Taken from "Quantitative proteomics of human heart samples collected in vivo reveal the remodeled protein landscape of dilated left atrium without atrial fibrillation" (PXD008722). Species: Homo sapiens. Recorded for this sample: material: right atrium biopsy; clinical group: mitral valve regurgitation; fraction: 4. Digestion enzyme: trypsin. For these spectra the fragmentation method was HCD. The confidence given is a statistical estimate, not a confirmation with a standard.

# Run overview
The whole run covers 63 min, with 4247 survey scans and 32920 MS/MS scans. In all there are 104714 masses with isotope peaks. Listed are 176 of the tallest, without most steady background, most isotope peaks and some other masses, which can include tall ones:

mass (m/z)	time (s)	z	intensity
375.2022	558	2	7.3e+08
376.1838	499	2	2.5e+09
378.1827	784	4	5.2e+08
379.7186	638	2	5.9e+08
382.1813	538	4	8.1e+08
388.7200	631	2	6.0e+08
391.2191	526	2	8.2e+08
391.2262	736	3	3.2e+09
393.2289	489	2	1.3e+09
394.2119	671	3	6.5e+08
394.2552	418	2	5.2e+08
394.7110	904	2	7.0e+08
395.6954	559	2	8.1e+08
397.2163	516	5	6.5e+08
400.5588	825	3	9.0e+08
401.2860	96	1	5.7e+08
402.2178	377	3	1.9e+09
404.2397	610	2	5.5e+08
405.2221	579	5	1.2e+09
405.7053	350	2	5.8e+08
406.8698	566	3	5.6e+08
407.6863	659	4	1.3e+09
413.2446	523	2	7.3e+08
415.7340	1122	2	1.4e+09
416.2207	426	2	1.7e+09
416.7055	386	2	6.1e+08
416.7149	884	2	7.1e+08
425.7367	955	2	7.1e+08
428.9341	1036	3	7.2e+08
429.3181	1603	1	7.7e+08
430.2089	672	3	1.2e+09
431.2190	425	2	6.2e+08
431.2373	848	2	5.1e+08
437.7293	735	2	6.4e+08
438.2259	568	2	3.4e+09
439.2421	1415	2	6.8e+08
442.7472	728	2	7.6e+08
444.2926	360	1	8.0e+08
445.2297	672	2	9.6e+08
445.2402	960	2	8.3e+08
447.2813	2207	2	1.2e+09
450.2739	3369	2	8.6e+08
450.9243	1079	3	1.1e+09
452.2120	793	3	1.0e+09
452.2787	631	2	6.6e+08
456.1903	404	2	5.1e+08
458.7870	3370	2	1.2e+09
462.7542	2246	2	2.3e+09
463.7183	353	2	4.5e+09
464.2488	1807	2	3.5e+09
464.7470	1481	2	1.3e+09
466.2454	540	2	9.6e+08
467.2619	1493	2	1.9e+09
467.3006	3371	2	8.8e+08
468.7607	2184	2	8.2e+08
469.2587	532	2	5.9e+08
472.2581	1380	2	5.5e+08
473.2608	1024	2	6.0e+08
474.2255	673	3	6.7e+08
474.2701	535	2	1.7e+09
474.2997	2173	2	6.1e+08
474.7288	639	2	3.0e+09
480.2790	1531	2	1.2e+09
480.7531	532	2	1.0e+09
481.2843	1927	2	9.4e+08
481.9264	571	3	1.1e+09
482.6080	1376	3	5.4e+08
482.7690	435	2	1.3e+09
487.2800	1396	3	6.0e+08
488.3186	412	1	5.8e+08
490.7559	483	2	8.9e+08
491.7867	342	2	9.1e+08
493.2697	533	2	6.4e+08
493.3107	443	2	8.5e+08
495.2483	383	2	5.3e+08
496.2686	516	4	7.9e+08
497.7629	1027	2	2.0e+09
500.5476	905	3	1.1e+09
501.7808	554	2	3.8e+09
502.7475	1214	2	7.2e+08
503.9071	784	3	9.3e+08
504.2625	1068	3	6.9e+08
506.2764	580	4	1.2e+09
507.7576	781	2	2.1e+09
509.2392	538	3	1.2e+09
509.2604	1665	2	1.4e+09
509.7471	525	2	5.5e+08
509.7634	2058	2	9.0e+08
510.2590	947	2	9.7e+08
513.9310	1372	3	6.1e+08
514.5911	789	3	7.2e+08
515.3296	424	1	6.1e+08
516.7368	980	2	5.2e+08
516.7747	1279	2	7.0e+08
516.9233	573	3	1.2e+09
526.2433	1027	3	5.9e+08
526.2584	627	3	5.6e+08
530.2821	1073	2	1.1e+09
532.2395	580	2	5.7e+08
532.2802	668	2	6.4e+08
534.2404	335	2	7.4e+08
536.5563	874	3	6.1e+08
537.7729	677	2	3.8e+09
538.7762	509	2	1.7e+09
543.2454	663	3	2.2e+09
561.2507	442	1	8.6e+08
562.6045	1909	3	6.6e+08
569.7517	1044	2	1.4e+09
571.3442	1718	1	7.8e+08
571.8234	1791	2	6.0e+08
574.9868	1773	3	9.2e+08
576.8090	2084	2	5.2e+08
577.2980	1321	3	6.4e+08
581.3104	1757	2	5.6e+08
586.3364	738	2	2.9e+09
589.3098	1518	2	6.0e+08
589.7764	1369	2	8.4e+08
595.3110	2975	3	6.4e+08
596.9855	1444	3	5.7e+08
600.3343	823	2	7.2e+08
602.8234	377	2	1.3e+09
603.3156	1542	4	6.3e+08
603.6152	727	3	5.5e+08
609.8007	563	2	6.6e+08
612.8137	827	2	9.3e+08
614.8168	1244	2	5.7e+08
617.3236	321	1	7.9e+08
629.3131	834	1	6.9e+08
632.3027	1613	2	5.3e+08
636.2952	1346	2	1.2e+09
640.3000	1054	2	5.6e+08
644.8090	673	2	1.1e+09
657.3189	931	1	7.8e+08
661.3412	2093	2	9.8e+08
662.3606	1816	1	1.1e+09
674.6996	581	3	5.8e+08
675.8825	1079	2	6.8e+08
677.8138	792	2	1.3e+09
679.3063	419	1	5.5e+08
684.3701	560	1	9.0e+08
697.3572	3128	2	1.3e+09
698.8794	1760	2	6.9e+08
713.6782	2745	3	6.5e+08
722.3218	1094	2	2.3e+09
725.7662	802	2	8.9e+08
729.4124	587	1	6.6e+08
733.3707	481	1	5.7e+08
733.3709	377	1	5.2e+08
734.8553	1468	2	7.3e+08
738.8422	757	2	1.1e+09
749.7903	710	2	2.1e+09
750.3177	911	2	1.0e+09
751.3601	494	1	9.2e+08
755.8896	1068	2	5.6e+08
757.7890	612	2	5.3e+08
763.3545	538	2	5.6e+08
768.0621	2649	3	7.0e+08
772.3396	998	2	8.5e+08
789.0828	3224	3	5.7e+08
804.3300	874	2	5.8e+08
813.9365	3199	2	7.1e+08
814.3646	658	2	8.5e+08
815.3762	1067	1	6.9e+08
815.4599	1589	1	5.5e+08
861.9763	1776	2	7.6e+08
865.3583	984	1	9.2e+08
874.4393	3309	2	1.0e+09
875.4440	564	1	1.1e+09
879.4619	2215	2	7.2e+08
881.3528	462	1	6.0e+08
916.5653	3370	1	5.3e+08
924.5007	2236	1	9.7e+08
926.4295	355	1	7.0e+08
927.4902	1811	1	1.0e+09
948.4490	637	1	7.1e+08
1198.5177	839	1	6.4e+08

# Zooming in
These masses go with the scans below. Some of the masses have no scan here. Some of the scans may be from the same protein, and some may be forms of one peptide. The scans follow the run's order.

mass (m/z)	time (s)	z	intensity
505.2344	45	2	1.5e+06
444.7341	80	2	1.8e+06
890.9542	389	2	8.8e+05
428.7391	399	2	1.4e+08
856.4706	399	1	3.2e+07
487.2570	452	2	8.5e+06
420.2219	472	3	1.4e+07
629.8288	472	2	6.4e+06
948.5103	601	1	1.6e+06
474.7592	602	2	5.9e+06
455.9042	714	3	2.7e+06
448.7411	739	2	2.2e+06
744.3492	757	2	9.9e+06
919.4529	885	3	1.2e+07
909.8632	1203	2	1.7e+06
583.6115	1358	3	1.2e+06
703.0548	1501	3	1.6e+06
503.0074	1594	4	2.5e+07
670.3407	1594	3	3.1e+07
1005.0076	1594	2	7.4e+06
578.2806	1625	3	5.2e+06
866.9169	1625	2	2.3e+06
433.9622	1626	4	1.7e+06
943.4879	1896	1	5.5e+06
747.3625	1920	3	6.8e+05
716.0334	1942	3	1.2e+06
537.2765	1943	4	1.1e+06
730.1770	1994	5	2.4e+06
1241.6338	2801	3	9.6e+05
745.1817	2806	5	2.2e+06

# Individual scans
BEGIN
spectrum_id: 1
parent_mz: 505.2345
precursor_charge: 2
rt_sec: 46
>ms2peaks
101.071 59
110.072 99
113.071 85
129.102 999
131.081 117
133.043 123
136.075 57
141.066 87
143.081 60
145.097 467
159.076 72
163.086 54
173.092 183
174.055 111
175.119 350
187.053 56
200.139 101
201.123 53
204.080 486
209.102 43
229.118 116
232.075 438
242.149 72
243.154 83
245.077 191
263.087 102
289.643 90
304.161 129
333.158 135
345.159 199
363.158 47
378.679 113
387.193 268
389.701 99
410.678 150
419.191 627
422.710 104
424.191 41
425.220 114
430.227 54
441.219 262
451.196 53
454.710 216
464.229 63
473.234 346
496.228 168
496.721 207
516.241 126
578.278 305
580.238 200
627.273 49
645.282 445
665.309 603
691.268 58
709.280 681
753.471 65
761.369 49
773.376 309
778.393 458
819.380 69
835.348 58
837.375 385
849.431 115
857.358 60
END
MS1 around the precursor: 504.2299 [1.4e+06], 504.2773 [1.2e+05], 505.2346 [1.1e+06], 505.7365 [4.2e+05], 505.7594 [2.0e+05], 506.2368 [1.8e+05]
Assigned peaks: nothing assigned
Possible peptides: no reliable match

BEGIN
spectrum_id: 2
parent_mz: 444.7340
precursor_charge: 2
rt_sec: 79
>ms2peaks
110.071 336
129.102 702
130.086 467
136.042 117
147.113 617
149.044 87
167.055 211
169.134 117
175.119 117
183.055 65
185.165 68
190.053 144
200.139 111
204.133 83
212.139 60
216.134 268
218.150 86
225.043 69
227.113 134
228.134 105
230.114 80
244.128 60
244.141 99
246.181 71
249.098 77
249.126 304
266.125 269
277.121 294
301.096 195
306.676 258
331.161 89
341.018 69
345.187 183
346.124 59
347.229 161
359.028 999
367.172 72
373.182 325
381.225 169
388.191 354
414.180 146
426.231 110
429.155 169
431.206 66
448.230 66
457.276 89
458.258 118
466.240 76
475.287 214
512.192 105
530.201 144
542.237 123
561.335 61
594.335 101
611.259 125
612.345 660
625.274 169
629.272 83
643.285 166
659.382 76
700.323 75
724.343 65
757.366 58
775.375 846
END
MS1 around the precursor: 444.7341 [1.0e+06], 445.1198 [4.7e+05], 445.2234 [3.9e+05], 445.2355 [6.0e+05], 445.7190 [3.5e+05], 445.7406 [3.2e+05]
Assigned peaks:
  147.113 y1
  246.181 y2
  347.229 y3
  475.287 y4
  612.345 y5
  306.676 y5^2
  775.375 y6
  388.191 y6^2
  277.121 b2
  414.180 b3
  542.237 b4
  643.285 b5
  129.102 y1-H2O
  130.086 y1-NH3
  457.276 y4-H2O
  458.258 y4-NH3
  594.335 y5-H2O
  757.366 y6-H2O
  625.274 b5-H2O
  724.343 b6-H2O
  249.126 a2
  230.114 int(QT)
  266.125 int(HQ)
  301.096 int(M[Dioxidation]H)
  367.172 int(HQT)
  429.155 int(M[Dioxidation]HQ)
  466.240 int(HQTV)
  530.201 int(M[Dioxidation]HQT)
  110.071 Imm-H
Possible peptides:
  IM[Dioxidation]HQTVK (confidence 90%)

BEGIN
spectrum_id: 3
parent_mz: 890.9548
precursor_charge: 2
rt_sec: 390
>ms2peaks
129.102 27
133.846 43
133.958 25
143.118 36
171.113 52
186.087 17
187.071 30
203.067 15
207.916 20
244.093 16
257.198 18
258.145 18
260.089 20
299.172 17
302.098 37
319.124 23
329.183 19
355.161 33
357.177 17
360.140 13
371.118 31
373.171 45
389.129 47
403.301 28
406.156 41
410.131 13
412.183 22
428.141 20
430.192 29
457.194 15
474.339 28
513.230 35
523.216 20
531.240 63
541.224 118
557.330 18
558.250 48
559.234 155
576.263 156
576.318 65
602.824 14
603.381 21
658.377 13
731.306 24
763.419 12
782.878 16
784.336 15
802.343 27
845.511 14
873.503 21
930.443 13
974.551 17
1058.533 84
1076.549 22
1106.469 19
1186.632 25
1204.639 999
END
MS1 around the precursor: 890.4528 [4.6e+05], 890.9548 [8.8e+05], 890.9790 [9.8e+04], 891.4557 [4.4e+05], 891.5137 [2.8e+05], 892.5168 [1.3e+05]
Assigned peaks: nothing assigned
Possible peptides: none found

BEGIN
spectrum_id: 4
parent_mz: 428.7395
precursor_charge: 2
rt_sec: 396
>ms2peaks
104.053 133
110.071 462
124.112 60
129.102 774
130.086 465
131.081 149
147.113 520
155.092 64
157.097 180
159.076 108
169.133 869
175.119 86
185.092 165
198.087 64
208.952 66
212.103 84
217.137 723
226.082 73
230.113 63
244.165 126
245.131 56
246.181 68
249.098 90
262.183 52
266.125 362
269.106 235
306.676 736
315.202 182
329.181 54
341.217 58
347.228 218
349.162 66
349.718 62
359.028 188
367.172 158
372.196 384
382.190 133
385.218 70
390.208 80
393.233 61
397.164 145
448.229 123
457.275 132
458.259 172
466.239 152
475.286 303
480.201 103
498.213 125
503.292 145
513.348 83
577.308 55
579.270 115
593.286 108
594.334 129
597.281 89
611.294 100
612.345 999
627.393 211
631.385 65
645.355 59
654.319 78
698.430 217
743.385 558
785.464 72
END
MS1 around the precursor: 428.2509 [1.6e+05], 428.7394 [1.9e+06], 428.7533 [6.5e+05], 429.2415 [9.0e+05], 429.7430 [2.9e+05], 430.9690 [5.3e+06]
Compared with scan 2, this peptide measures about 31.99 Da lighter. The peaks in common include scan 2's y1, y2, y3, y4, y5 and y5^2. Moved by the same mass, divided by the ion's charge: scan 2's b2 to 245.131, b3 to 382.190, b5 to 611.294, y6 to 743.385, y6^2 to 372.196.
Assigned peaks:
  147.113 y1
  246.181 y2
  347.228 y3
  475.286 y4
  612.345 y5
  306.676 y5^2
  743.385 y6
  372.196 y6^2
  245.131 b2
  382.190 b3
  611.294 b5
  129.102 y1-H2O
  130.086 y1-NH3
  457.275 y4-H2O
  458.259 y4-NH3
  594.334 y5-H2O
  593.286 b5-H2O
  217.137 a2
  212.103 int(QT-H2O)
  230.113 int(QT)
  266.125 int(HQ)
  269.106 int(MH)
  329.181 int(QTV)
  349.162 int(HQT-H2O)
  367.172 int(HQT)
  397.164 int(MHQ)
  466.239 int(HQTV)
  498.213 int(MHQT)
  104.053 Imm-M
  110.071 Imm-H
Possible peptides:
  IMHQTVK (confidence 99%)

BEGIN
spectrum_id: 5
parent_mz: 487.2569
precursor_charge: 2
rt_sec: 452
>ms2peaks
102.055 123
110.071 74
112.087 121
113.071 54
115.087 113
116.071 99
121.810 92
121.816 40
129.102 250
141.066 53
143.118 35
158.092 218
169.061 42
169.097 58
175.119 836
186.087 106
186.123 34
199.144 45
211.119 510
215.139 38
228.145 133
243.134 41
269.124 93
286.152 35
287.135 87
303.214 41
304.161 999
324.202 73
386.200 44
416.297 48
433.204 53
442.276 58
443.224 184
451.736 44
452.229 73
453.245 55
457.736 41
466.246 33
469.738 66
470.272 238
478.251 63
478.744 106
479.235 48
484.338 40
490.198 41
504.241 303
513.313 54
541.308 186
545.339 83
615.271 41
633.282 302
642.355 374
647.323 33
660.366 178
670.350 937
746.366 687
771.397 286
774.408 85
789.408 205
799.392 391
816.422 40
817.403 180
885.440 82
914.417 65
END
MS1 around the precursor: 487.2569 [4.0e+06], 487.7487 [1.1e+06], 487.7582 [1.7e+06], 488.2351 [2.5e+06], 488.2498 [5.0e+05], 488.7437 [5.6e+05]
Assigned peaks:
  175.119 y1
  304.161 y2
  433.204 y3
  504.241 y4
  633.282 y5
  746.366 y6
  451.736 y7^2
  228.145 b2
  470.272 b4
  541.308 b5
  670.350 b6
  799.392 b7
  158.092 y1-NH3
  286.152 y2-H2O
  287.135 y2-NH3
  615.271 y5-H2O
  885.440 y7-NH3
  443.224 y7-NH3^2
  211.119 b2-NH3
  324.202 b3-NH3
  453.245 b4-NH3
  442.276 a4
  513.313 a5
  642.355 a6
  771.397 a7
  478.251 parent-H2O^2
  478.744 parent-NH3^2
  215.139 int(LE-CO)
  243.134 int(LE)
  102.055 Imm-E
  112.087 Imm-R-NH3
Possible peptides:
  ARLEAEER (confidence 99%)

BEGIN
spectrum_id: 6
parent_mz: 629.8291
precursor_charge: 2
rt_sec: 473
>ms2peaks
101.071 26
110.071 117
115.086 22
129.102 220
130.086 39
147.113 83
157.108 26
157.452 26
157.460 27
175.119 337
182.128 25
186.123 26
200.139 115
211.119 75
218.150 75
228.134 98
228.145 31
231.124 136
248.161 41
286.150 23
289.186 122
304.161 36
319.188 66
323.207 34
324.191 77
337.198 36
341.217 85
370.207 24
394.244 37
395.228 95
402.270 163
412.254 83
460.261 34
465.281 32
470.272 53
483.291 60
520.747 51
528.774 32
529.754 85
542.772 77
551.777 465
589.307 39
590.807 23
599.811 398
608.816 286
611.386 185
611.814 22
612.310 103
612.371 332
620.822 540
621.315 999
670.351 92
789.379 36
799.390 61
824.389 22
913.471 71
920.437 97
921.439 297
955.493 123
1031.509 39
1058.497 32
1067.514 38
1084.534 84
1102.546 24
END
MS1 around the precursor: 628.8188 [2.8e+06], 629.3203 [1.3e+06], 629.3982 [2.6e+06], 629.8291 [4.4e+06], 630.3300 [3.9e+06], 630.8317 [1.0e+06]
Relative to scan 5, the neutral mass is about 285.14 Da heavier. Recurring here: that scan's b2, b4, b6, b7, y1 and y2. Moved by the same mass: that scan's y4 to 789.379 (y6 here), y6 to 1031.509 (y8 here).
Assigned peaks:
  175.119 y1
  304.161 y2
  460.261 y3
  589.307 y4
  789.379 y6
  1031.509 y8
  228.145 b2
  470.272 b4
  670.351 b6
  799.390 b7
  955.493 b8
  1084.534 b9
  542.772 b9^2
  157.108 y1-H2O
  286.150 y2-H2O
  211.119 b2-NH3
  1067.514 b9-NH3
  620.822 parent-H2O^2
  621.315 parent-NH3^2
Possible peptides:
  ARLEAEERER (confidence 99%)

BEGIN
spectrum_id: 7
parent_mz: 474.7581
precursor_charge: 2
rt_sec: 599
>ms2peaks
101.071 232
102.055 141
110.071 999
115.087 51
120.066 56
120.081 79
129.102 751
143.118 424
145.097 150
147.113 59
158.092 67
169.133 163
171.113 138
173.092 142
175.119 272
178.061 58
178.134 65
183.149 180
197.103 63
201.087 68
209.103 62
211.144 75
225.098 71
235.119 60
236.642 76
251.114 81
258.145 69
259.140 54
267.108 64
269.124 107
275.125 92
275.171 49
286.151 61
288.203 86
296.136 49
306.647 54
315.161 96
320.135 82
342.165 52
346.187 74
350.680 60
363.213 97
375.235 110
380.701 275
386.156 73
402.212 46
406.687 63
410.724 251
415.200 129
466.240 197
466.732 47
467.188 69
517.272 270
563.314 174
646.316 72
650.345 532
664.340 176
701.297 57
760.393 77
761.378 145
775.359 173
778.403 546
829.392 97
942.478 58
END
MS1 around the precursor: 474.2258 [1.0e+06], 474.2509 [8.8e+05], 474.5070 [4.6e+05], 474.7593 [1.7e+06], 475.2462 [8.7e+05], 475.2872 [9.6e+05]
Assigned peaks:
  175.119 y1
  288.203 y2
  375.235 y3
  563.314 y5
  650.345 y6
  778.403 y7
  171.113 b2
  158.092 y1-NH3
  760.393 y7-H2O
  761.378 y7-NH3
  380.701 y7-H2O^2
  143.118 a2
  466.240 parent-NH3^2
  101.071 Imm-Q
Possible peptides:
  AVQSSTSIR (confidence 95%)

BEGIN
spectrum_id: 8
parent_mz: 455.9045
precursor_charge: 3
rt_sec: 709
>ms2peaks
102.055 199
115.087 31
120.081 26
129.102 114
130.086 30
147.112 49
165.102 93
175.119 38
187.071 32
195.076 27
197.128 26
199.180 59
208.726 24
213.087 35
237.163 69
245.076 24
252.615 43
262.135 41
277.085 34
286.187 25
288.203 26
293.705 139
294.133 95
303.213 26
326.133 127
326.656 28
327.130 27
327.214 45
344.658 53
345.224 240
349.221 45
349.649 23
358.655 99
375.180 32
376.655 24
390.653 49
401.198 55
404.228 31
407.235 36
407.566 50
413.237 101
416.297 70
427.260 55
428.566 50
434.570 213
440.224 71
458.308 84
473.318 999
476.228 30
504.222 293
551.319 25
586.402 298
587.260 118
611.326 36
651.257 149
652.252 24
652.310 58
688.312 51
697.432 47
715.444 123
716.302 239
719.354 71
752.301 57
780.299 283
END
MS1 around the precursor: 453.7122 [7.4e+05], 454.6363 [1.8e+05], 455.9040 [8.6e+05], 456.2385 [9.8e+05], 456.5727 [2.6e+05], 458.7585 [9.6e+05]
Assigned peaks:
  147.112 y1
  303.213 y2
  416.297 y3
  473.318 y4
  237.163 y4^2
  586.402 y5
  293.705 y5^2
  715.444 y6
  375.180 b3
  504.222 b4
  252.615 b4^2
  651.257 b5
  326.133 b5^2
  780.299 b6
  390.653 b6^2
  129.102 y1-H2O
  130.086 y1-NH3
  286.187 y2-NH3
  697.432 y6-H2O
  349.221 y6-H2O^2
  440.224 b4-CH4SO
  587.260 b5-CH4SO
  716.302 b6-CH4SO
  476.228 a4
  752.301 a6
  434.570 parent-CH4SO^3
  277.085 int(EM[Oxidation])
  327.214 int(GLR)
  413.237 int(ELGL)
  102.055 Imm-E
Possible peptides:
  M[Oxidation]RAEM[Oxidation]ELGLRK (confidence 99%)

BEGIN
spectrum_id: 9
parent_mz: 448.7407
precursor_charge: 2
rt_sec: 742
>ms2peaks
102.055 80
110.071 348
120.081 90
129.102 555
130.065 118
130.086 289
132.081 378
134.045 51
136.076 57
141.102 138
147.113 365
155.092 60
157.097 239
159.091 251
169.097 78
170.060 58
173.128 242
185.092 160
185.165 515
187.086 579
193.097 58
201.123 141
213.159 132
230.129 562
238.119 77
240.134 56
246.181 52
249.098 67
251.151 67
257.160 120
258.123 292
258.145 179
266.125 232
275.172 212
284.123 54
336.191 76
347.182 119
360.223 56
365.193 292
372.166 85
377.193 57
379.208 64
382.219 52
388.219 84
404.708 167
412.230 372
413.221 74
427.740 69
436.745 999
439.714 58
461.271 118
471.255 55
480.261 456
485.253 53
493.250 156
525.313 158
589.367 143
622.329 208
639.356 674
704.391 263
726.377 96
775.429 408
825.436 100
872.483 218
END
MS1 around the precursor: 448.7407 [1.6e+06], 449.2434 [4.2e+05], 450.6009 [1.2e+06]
Assigned peaks:
  147.113 y1
  275.172 y2
  412.230 y3
  525.313 y4
  639.356 y5
  825.436 y6
  413.221 y6^2
  258.123 b2
  372.166 b3
  485.253 b4
  129.102 y1-H2O
  130.086 y1-NH3
  257.160 y2-H2O
  258.145 y2-NH3
  622.329 y5-NH3
  404.708 y6-NH3^2
  230.129 a2
  365.193 int(NLH)
  379.208 int(LHQ)
  493.250 int(NLHQ)
  110.071 Imm-H
  159.091 Imm-W
Possible peptides:
  AWNLHQK (confidence 99%)

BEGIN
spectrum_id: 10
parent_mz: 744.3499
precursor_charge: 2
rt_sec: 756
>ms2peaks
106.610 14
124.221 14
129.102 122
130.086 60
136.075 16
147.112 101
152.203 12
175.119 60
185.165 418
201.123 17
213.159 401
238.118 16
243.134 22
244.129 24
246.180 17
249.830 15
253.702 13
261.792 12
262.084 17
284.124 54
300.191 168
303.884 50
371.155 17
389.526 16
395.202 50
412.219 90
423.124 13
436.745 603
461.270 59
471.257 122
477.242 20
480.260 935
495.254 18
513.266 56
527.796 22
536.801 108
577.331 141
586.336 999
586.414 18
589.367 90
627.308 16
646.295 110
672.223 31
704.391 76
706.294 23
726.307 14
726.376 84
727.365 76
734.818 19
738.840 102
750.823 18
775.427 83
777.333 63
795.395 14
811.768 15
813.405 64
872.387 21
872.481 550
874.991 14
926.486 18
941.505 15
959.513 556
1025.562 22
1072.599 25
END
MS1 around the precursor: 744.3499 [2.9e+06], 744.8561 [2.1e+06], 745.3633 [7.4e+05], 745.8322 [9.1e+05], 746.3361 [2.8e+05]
Assigned peaks: nothing assigned
Possible peptides: no confident match

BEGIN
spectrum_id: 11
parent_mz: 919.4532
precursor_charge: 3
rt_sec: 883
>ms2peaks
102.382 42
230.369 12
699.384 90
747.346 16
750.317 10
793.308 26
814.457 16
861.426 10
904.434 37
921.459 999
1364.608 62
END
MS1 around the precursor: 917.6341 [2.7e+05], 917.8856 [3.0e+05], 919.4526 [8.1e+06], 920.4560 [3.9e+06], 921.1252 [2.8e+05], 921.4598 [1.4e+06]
Assigned peaks: nothing assigned
Possible peptides: unknown

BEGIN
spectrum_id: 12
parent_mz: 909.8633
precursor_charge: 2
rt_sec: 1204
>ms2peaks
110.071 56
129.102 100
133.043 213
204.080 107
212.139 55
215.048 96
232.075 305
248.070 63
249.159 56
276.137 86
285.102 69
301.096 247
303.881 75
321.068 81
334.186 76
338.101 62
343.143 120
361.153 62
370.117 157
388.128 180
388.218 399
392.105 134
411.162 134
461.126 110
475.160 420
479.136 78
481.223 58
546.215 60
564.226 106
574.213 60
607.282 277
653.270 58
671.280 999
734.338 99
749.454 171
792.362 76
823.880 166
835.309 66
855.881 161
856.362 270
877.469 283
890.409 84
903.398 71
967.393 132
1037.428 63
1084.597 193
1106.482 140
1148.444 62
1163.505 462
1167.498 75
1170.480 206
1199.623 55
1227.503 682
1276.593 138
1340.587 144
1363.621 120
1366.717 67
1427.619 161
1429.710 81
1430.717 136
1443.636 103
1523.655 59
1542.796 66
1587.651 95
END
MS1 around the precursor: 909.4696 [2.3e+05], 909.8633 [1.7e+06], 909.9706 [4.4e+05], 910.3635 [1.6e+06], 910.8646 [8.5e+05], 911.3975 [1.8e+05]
Assigned peaks:
  338.101 y3
  475.160 y4
  671.280 y6
  856.362 y8
  1170.480 y11
  1227.503 y12
  1340.587 y13
  1427.619 y14
  1587.651 y15
  232.075 b2
  392.105 b3
  479.136 b4
  835.309 b8
  1148.444 b11
  411.162 y4-CH4SO
  607.282 y6-CH4SO
  653.270 y6-H2O
  792.362 y8-CH4SO
  967.393 y9-NH3
  1106.482 y11-CH4SO
  1163.505 y12-CH4SO
  1276.593 y13-CH4SO
  1363.621 y14-CH4SO
  1523.655 y15-CH4SO
  461.126 b4-H2O
  574.213 b5-H2O
  204.080 a2
  248.070 int(C[Carbamidomethyl]S)
  285.102 int(HM[Oxidation])
  321.068 int(C[Carbamidomethyl]C[Carbamidomethyl])
  334.186 int(PVH)
  343.143 int(C[Carbamidomethyl]SL-H2O)
  361.153 int(C[Carbamidomethyl]SL)
  481.223 int(PVHM[Oxidation])
  110.071 Imm-H
  133.043 Imm-C(cam)
Possible peptides:
  AC[Carbamidomethyl]C[Carbamidomethyl]SLGGEQGQPVHM[Oxidation]GD (confidence 99%)

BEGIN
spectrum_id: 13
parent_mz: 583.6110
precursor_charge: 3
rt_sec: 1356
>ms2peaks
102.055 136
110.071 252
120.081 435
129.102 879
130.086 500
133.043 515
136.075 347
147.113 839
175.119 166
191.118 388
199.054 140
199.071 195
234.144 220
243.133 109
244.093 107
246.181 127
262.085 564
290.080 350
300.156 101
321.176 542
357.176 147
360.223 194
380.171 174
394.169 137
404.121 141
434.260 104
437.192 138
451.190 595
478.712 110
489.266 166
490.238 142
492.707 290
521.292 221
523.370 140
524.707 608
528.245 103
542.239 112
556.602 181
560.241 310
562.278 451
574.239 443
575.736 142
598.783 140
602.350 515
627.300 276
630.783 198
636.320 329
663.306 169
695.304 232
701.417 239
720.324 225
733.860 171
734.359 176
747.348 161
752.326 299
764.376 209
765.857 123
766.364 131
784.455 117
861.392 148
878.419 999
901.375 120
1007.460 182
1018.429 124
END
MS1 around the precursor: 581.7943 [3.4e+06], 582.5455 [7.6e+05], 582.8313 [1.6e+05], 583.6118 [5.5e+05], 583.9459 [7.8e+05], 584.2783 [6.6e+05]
Assigned peaks:
  147.113 y1
  246.181 y2
  360.223 y3
  489.266 y4
  602.350 y5
  701.417 y6
  765.857 y12^2
  490.238 b4
  627.300 b5
  394.169 b6^2
  901.375 b7
  451.190 b7^2
  524.707 b8^2
  574.239 b9^2
  630.783 b10^2
  695.304 b11^2
  752.326 b12^2
  129.102 y1-H2O
  130.086 y1-NH3
  784.455 y7-CH4SO
  733.860 y12-CH4SO^2
  191.118 a2
  562.278 parent-CH4SO^3
  357.176 int(LEN)
  102.055 Imm-E
  110.071 Imm-H
  120.081 Imm-F
  133.043 Imm-C(cam)
  734.359 y12-CH4SO^2 M+1
  766.364 y12^2 M+1
Possible peptides:
  AFDRHC[Carbamidomethyl]NM[Oxidation]VLENVK (confidence 99%)

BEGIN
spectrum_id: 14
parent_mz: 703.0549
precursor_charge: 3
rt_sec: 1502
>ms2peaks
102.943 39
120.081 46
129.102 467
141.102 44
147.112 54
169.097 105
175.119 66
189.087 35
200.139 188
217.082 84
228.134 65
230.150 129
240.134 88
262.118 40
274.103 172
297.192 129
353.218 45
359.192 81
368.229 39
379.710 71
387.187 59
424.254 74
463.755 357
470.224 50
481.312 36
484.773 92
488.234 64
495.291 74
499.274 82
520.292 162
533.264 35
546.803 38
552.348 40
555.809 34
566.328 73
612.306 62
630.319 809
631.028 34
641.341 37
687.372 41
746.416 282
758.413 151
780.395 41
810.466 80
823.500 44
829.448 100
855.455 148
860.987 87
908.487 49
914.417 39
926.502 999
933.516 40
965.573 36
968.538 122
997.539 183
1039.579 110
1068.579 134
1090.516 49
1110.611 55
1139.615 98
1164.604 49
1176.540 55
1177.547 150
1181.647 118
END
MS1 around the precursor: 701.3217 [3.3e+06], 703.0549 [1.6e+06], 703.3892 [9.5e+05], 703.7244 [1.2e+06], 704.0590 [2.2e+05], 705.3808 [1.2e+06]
Assigned peaks:
  147.112 y1
  533.264 y7
  630.319 y8
  758.413 y9
  379.710 y9^2
  829.448 y10
  926.502 y11
  463.755 y11^2
  997.539 y12
  499.274 y12^2
  1068.579 y13
  1139.615 y14
  746.416 y18^2
  810.466 y19^2
  860.987 y20^2
  631.028 y22^3
  217.082 b2
  274.103 b3
  387.187 b4
  488.234 b5
  855.455 b9
  968.538 b10
  484.773 b10^2
  1039.579 b11
  520.292 b11^2
  1110.611 b12
  555.809 b12^2
  1181.647 b13
  129.102 y1-H2O
  612.306 y8-H2O
  908.487 y11-H2O
  470.224 b5-H2O
  546.803 b12-H2O^2
  189.087 a2
  359.192 a4
  141.102 int(PA-CO)
  169.097 int(PA)
  200.139 int(AK)
  230.150 int(TK)
  240.134 int(PAA)
  297.192 int(KPA)
  353.218 int(PAAL)
  368.229 int(KPAA)
  424.254 int(PAALA)
  495.291 int(PAALAA)
Possible peptides:
  TN[Deamidated]GLTKPAALAAAPAKPGGAGGSK (confidence 98%)

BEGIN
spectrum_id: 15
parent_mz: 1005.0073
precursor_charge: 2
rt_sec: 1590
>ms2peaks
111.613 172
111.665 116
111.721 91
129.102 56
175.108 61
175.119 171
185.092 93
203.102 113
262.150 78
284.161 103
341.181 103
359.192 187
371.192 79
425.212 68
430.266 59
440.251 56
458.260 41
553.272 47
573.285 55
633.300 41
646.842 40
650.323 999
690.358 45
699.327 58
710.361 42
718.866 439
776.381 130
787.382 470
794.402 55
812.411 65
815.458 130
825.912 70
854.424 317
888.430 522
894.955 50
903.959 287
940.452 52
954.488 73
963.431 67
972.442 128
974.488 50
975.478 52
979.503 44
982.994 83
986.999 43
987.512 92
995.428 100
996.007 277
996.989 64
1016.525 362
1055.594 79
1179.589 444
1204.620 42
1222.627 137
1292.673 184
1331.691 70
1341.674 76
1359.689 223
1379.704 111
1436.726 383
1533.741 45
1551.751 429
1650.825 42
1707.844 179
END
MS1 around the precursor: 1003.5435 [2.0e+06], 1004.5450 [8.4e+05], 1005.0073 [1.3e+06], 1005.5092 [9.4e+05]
Assigned peaks:
  175.119 y1
  262.150 y2
  425.212 y3
  553.272 y4
  650.323 y5
  787.382 y6
  888.430 y7
  1016.525 y8
  1179.589 y9
  1292.673 y10
  646.842 y10^2
  1379.704 y11
  690.358 y11^2
  1436.726 y12
  718.866 y12^2
  1551.751 y13
  776.381 y13^2
  1650.825 y14
  825.912 y14^2
  1707.844 y15
  854.424 y15^2
  903.959 y16^2
  954.488 y17^2
  203.102 b2
  359.192 b4
  458.260 b5
  573.285 b6
  1222.627 b12
  1359.689 b13
  633.300 y5-NH3
  1533.741 y13-H2O
  894.955 y16-H2O^2
  185.092 b2-H2O
  284.161 b3-H2O
  341.181 b4-H2O
  440.251 b5-H2O
  699.327 b8-H2O
  812.411 b9-H2O
  975.478 b10-H2O
  1204.620 b12-H2O
  1341.674 b13-H2O
  175.108 a2
  430.266 a5
  1331.691 a13
  996.007 parent-H2O^2
  371.192 int(VGVD)
Possible peptides:
  TTVGVDGSLYKTHPQYSR (confidence 99%)

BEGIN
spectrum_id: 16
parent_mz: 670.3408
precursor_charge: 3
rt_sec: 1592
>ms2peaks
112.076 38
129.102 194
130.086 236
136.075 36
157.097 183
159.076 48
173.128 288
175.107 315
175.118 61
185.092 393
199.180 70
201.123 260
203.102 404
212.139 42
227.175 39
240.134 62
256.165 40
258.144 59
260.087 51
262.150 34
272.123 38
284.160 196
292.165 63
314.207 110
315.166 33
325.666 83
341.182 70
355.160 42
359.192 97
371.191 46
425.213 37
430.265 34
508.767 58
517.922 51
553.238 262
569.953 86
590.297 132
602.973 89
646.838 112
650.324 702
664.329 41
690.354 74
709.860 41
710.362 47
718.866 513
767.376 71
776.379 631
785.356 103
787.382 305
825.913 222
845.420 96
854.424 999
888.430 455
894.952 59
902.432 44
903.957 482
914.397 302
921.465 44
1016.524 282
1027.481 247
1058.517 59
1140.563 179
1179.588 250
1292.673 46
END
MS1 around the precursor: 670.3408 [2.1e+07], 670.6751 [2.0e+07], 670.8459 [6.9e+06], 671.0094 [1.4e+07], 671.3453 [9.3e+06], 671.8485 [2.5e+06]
Same neutral mass as scan 15, at another charge and at about the same time. The peaks in common include scan 15's y10, y10^2, y11^2, y12^2, y13^2, y14^2, y15^2 and y16^2.
Assigned peaks:
  175.118 y1
  262.150 y2
  425.213 y3
  650.324 y5
  325.666 y5^2
  787.382 y6
  888.430 y7
  1016.524 y8
  508.767 y8^2
  1179.588 y9
  590.297 y9^2
  1292.673 y10
  646.838 y10^2
  690.354 y11^2
  718.866 y12^2
  776.379 y13^2
  825.913 y14^2
  854.424 y15^2
  569.953 y15^3
  903.957 y16^2
  602.973 y16^3
  203.102 b2
  359.192 b4
  709.860 y12-H2O^2
  767.376 y13-H2O^2
  845.420 y15-H2O^2
  894.952 y16-H2O^2
  185.092 b2-H2O
  284.160 b3-H2O
  341.182 b4-H2O
  175.107 a2
  664.329 parent-H2O^3
  129.102 int(VG-CO)
  157.097 int(VG)
  173.128 int(TV-CO)
  201.123 int(TV)
  240.134 int(TVG-H2O)
  256.165 int(VGV)
  258.144 int(TVG)
  260.087 int(DGS)
  272.123 int(GVD)
  292.165 int(YK)
  371.191 int(VGVD)
  136.075 Imm-Y
  710.362 y12-H2O^2 M+1
Possible peptides:
  TTVGVDGSLYKTHPQYSR (confidence 99%)

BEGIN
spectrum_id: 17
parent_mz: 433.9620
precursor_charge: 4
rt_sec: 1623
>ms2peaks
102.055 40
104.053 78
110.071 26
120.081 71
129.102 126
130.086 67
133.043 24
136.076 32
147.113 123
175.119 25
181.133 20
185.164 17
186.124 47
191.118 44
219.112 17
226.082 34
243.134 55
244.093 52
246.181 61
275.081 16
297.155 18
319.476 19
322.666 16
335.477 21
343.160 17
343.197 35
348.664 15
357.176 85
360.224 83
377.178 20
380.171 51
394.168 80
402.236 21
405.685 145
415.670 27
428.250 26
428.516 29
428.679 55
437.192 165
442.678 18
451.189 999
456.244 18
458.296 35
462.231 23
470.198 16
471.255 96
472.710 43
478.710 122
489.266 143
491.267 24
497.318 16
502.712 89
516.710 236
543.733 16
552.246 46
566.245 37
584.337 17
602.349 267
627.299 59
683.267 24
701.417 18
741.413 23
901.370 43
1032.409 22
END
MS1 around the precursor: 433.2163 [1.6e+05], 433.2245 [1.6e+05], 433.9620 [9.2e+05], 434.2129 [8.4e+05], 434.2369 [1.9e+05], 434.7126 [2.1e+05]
Compared with scan 13, the neutral mass is about 15.99 Da lighter. Shared peaks include scan 13's b7, b7^2, y1, y2, y3, y4, y5 and y6. Moved by the same mass, divided by the ion's charge: scan 13's b8^2 to 516.710, b9^2 to 566.245.
Assigned peaks:
  147.113 y1
  246.181 y2
  360.224 y3
  489.266 y4
  602.349 y5
  701.417 y6
  219.112 b2
  627.299 b5
  394.168 b6^2
  901.370 b7
  451.189 b7^2
  1032.409 b8
  516.710 b8^2
  566.245 b9^2
  129.102 y1-H2O
  130.086 y1-NH3
  343.197 y3-NH3
  471.255 y4-H2O
  584.337 y5-H2O
  442.678 b7-NH3^2
  191.118 a2
  226.082 int(EN-H2O)
  243.134 int(LE)
  244.093 int(EN)
  275.081 int(C[Carbamidomethyl]N)
  343.160 int(ENV)
  357.176 int(LEN)
  456.244 int(VLEN)
  102.055 Imm-E
  104.053 Imm-M
  110.071 Imm-H
  120.081 Imm-F
  133.043 Imm-C(cam)
Possible peptides:
  AFDRHC[Carbamidomethyl]NMVLENVK (confidence 99%)

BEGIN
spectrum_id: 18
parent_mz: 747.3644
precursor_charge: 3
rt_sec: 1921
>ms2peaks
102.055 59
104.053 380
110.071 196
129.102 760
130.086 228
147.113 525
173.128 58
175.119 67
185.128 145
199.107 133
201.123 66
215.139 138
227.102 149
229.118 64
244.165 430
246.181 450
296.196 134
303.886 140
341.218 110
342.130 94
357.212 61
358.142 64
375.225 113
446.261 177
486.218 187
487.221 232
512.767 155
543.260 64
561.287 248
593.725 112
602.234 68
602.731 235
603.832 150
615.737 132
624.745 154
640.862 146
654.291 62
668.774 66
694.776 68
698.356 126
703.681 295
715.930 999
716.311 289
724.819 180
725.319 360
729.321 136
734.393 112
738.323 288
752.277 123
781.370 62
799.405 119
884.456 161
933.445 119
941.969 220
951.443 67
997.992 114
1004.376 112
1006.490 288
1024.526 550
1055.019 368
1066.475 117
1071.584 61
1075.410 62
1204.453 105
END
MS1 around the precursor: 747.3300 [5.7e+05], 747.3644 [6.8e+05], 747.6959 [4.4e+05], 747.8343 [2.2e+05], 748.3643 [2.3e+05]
Assigned peaks:
  147.113 y1
  244.165 y2
  1024.526 y8
  512.767 y8^2
  640.862 y10^2
  799.405 y13^2
  884.456 y15^2
  941.969 y16^2
  1006.490 y17^2
  1055.019 y18^2
  703.681 y18^3
  358.142 b3
  129.102 y1-H2O
  130.086 y1-NH3
  342.130 int(PED)
  781.370 int(PFKC[Carbamidomethyl]FT)
  102.055 Imm-E
  104.053 Imm-M
Possible peptides:
  MPEDGLSDDKKPFKC[Carbamidomethyl]FTPK (confidence 99%)

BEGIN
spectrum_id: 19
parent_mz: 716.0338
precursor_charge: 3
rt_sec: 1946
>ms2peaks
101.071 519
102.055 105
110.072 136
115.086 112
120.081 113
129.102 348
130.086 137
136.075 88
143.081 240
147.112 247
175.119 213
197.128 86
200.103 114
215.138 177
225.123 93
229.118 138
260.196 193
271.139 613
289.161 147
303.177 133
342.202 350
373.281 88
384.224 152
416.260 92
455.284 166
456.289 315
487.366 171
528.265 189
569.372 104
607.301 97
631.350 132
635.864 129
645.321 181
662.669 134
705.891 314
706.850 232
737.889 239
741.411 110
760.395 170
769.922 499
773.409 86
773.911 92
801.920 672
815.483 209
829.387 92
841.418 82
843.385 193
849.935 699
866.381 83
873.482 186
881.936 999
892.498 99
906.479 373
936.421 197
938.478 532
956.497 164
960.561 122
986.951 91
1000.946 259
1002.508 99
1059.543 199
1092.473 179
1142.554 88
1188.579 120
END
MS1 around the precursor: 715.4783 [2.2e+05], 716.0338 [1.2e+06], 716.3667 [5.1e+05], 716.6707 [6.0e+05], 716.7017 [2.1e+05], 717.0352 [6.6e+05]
Assigned peaks:
  175.119 y1
  289.161 y2
  815.483 y6
  635.864 y11^2
  737.889 y13^2
  773.409 y14^2
  801.920 y15^2
  881.936 y16^2
  938.478 y17^2
  1002.508 y18^2
  143.081 b2
  271.139 b3
  384.224 b4
  705.891 y13-CH4SO^2
  741.411 y14-CH4SO^2
  769.922 y15-CH4SO^2
  849.935 y16-CH4SO^2
  906.479 y17-CH4SO^2
  115.086 a2
  101.071 Imm-Q
  102.055 Imm-E
  773.911 y14^2 M+1
Possible peptides:
  AAQLC[Carbamidomethyl]GAGM[Oxidation]AAVVDKIRENR (confidence 99%)

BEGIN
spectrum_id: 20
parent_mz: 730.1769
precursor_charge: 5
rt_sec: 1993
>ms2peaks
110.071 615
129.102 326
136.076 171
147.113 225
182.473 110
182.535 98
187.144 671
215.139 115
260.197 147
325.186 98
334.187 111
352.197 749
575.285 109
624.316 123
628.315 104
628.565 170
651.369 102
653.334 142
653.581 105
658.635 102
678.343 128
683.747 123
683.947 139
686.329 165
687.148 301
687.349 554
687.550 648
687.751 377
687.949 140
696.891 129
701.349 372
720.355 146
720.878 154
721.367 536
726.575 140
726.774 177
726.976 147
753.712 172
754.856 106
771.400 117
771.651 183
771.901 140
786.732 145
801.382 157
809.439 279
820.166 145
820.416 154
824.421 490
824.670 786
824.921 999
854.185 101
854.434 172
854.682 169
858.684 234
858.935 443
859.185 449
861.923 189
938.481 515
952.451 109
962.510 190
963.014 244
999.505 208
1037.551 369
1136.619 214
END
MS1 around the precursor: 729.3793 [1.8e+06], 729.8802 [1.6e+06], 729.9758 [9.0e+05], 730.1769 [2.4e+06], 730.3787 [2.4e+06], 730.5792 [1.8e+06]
Assigned peaks: nothing assigned
Possible peptides: unassigned

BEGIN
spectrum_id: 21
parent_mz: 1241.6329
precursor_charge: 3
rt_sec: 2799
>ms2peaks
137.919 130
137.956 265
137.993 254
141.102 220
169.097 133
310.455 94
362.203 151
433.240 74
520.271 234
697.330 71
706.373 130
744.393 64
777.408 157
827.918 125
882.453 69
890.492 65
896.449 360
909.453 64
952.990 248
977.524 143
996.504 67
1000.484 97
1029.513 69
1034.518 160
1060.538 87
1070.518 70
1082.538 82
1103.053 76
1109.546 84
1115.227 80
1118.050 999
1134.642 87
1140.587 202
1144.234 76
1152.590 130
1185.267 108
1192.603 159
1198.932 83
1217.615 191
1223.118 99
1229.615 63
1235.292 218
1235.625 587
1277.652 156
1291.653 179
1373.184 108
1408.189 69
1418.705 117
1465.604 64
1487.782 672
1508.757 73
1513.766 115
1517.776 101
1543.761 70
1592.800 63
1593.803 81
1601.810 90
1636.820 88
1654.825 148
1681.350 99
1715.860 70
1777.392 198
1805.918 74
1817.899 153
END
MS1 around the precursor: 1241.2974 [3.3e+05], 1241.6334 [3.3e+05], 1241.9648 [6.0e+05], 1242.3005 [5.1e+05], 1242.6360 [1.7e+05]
Assigned peaks:
  362.203 y3
  433.240 y4
  520.271 y5
  706.373 y7
  777.408 y8
  890.492 y9
  977.524 y10
  1140.587 y11
  1277.652 y12
  1487.782 y14
  744.393 y14^2
  1817.899 y17
  909.453 y17^2
  1034.518 y19^2
  1103.053 y20^2
  1152.590 y21^2
  1777.392 y32^2
  1185.267 y32^3
  1217.615 y33^3
  169.097 b2
  697.330 b7
  1192.603 b11
  1418.705 b13
  1517.776 b14
  1654.825 b15
  827.918 b15^2
  896.449 b16^2
  952.990 b17^2
  996.504 b18^2
  1060.538 b19^2
  1118.050 b20^2
  1223.118 b22^2
  1291.653 b23^2
  1373.184 b24^2
  1508.757 b27^2
  1601.810 b29^2
  1636.820 b15-H2O
  1109.546 b20-NH3^2
  1408.189 b25-NH3^2
  1543.761 b28-NH3^2
  1592.800 b29-H2O^2
  141.102 a2
  1235.292 parent-H2O^3
  1235.625 parent-NH3^3
Possible peptides:
  APPGC[Carbamidomethyl]LTPERIPEVHHISQDPLHYSIASVSASQK as its M+1 isotope (confidence 99%)

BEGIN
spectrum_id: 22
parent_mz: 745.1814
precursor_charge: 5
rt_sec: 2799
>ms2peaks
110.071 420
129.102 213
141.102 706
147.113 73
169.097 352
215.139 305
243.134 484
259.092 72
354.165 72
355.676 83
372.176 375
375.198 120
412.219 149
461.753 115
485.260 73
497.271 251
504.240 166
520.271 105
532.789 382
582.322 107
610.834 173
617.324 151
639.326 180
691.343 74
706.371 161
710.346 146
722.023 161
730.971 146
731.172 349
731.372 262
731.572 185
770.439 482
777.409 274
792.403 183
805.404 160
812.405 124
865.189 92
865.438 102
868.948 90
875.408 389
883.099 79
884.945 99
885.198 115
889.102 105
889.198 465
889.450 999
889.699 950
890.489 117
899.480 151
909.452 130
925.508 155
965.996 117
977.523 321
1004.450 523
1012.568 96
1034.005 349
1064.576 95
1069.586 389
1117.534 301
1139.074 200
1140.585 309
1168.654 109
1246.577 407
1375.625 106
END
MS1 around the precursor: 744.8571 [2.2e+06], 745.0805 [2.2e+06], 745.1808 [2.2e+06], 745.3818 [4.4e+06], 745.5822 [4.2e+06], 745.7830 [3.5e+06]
Assigned peaks:
  147.113 y1
  520.271 y5
  706.371 y7
  777.409 y8
  890.489 y9
  977.523 y10
  1140.585 y11
  639.326 y12^2
  909.452 y17^2
  965.996 y18^2
  730.971 y33^5
  169.097 b2
  129.102 y1-H2O
  141.102 a2
  110.071 Imm-H
  731.172 y33^5 M+1
  731.372 y33^5 M+2
  731.572 y33^5 M+3
Possible peptides:
  APPGC[Carbamidomethyl]LTPERIPEVHHISQDPLHYSIASVSASQK (confidence 90%)

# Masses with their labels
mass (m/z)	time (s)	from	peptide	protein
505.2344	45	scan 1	no label	-
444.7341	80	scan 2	IM[Dioxidation]HQTVK	HK1
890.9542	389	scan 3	no label	-
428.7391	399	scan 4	IMHQTVK	HK1
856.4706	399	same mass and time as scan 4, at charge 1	IMHQTVK	HK1
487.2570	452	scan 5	ARLEAEER	CALD1 (or a close relative)
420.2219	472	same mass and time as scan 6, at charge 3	ARLEAEERER	CALD1
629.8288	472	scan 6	ARLEAEERER	CALD1
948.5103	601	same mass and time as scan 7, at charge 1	AVQSSTSIR	CUL4A
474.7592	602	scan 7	AVQSSTSIR	CUL4A
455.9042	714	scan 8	M[Oxidation]RAEM[Oxidation]ELGLRK	HK1
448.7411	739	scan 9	AWNLHQK	DGLUCY
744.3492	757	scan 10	no label	-
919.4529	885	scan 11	no label	-
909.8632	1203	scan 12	AC[Carbamidomethyl]C[Carbamidomethyl]SLGGEQGQPVHM[Oxidation]GD	DGLUCY
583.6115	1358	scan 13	AFDRHC[Carbamidomethyl]NM[Oxidation]VLENVK	SNRPD2
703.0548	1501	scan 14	TN[Deamidated]GLTKPAALAAAPAKPGGAGGSK	CUL4A
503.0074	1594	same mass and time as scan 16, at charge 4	TTVGVDGSLYKTHPQYSR	HK1
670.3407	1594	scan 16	TTVGVDGSLYKTHPQYSR	HK1
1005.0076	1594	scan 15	TTVGVDGSLYKTHPQYSR	HK1
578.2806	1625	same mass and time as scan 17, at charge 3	AFDRHC[Carbamidomethyl]NMVLENVK	SNRPD2
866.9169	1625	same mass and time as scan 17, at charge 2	AFDRHC[Carbamidomethyl]NMVLENVK	SNRPD2
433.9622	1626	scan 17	AFDRHC[Carbamidomethyl]NMVLENVK	SNRPD2
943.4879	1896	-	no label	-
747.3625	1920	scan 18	MPEDGLSDDKKPFKC[Carbamidomethyl]FTPK	CALD1
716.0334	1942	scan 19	AAQLC[Carbamidomethyl]GAGM[Oxidation]AAVVDKIRENR	HK1
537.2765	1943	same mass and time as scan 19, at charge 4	AAQLC[Carbamidomethyl]GAGM[Oxidation]AAVVDKIRENR	HK1
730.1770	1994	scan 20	no label	-
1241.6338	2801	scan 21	APPGC[Carbamidomethyl]LTPERIPEVHHISQDPLHYSIASVSASQK as its M+1 isotope	DGLUCY
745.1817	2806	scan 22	APPGC[Carbamidomethyl]LTPERIPEVHHISQDPLHYSIASVSASQK	DGLUCY

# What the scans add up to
- Scans 2, 4, 8, 15, 16 and 19: 4 peptides of Hexokinase-1 (HK1, P19367). These scans cover residues 408-425, 491-501, 830-849 and 874-880 of its 917 residues.
- Scans 5, 6 and 18: 3 peptides of Caldesmon (CALD1, Q05682). These scans cover residues 270-279 and 622-640 of its 793 residues. 1 of the peptides could also come from a close relative.
- Scans 7 and 14: 2 peptides of Cullin-4A (CUL4A, Q13619). These scans cover residues 18-41 and 72-80 of its 759 residues.
- Scans 9, 12, 21 and 22: 3 peptides of D-glutamate cyclase, mitochondrial (DGLUCY, Q7Z3D6). These scans cover residues 180-196, 261-294 and 379-385 of its 616 residues.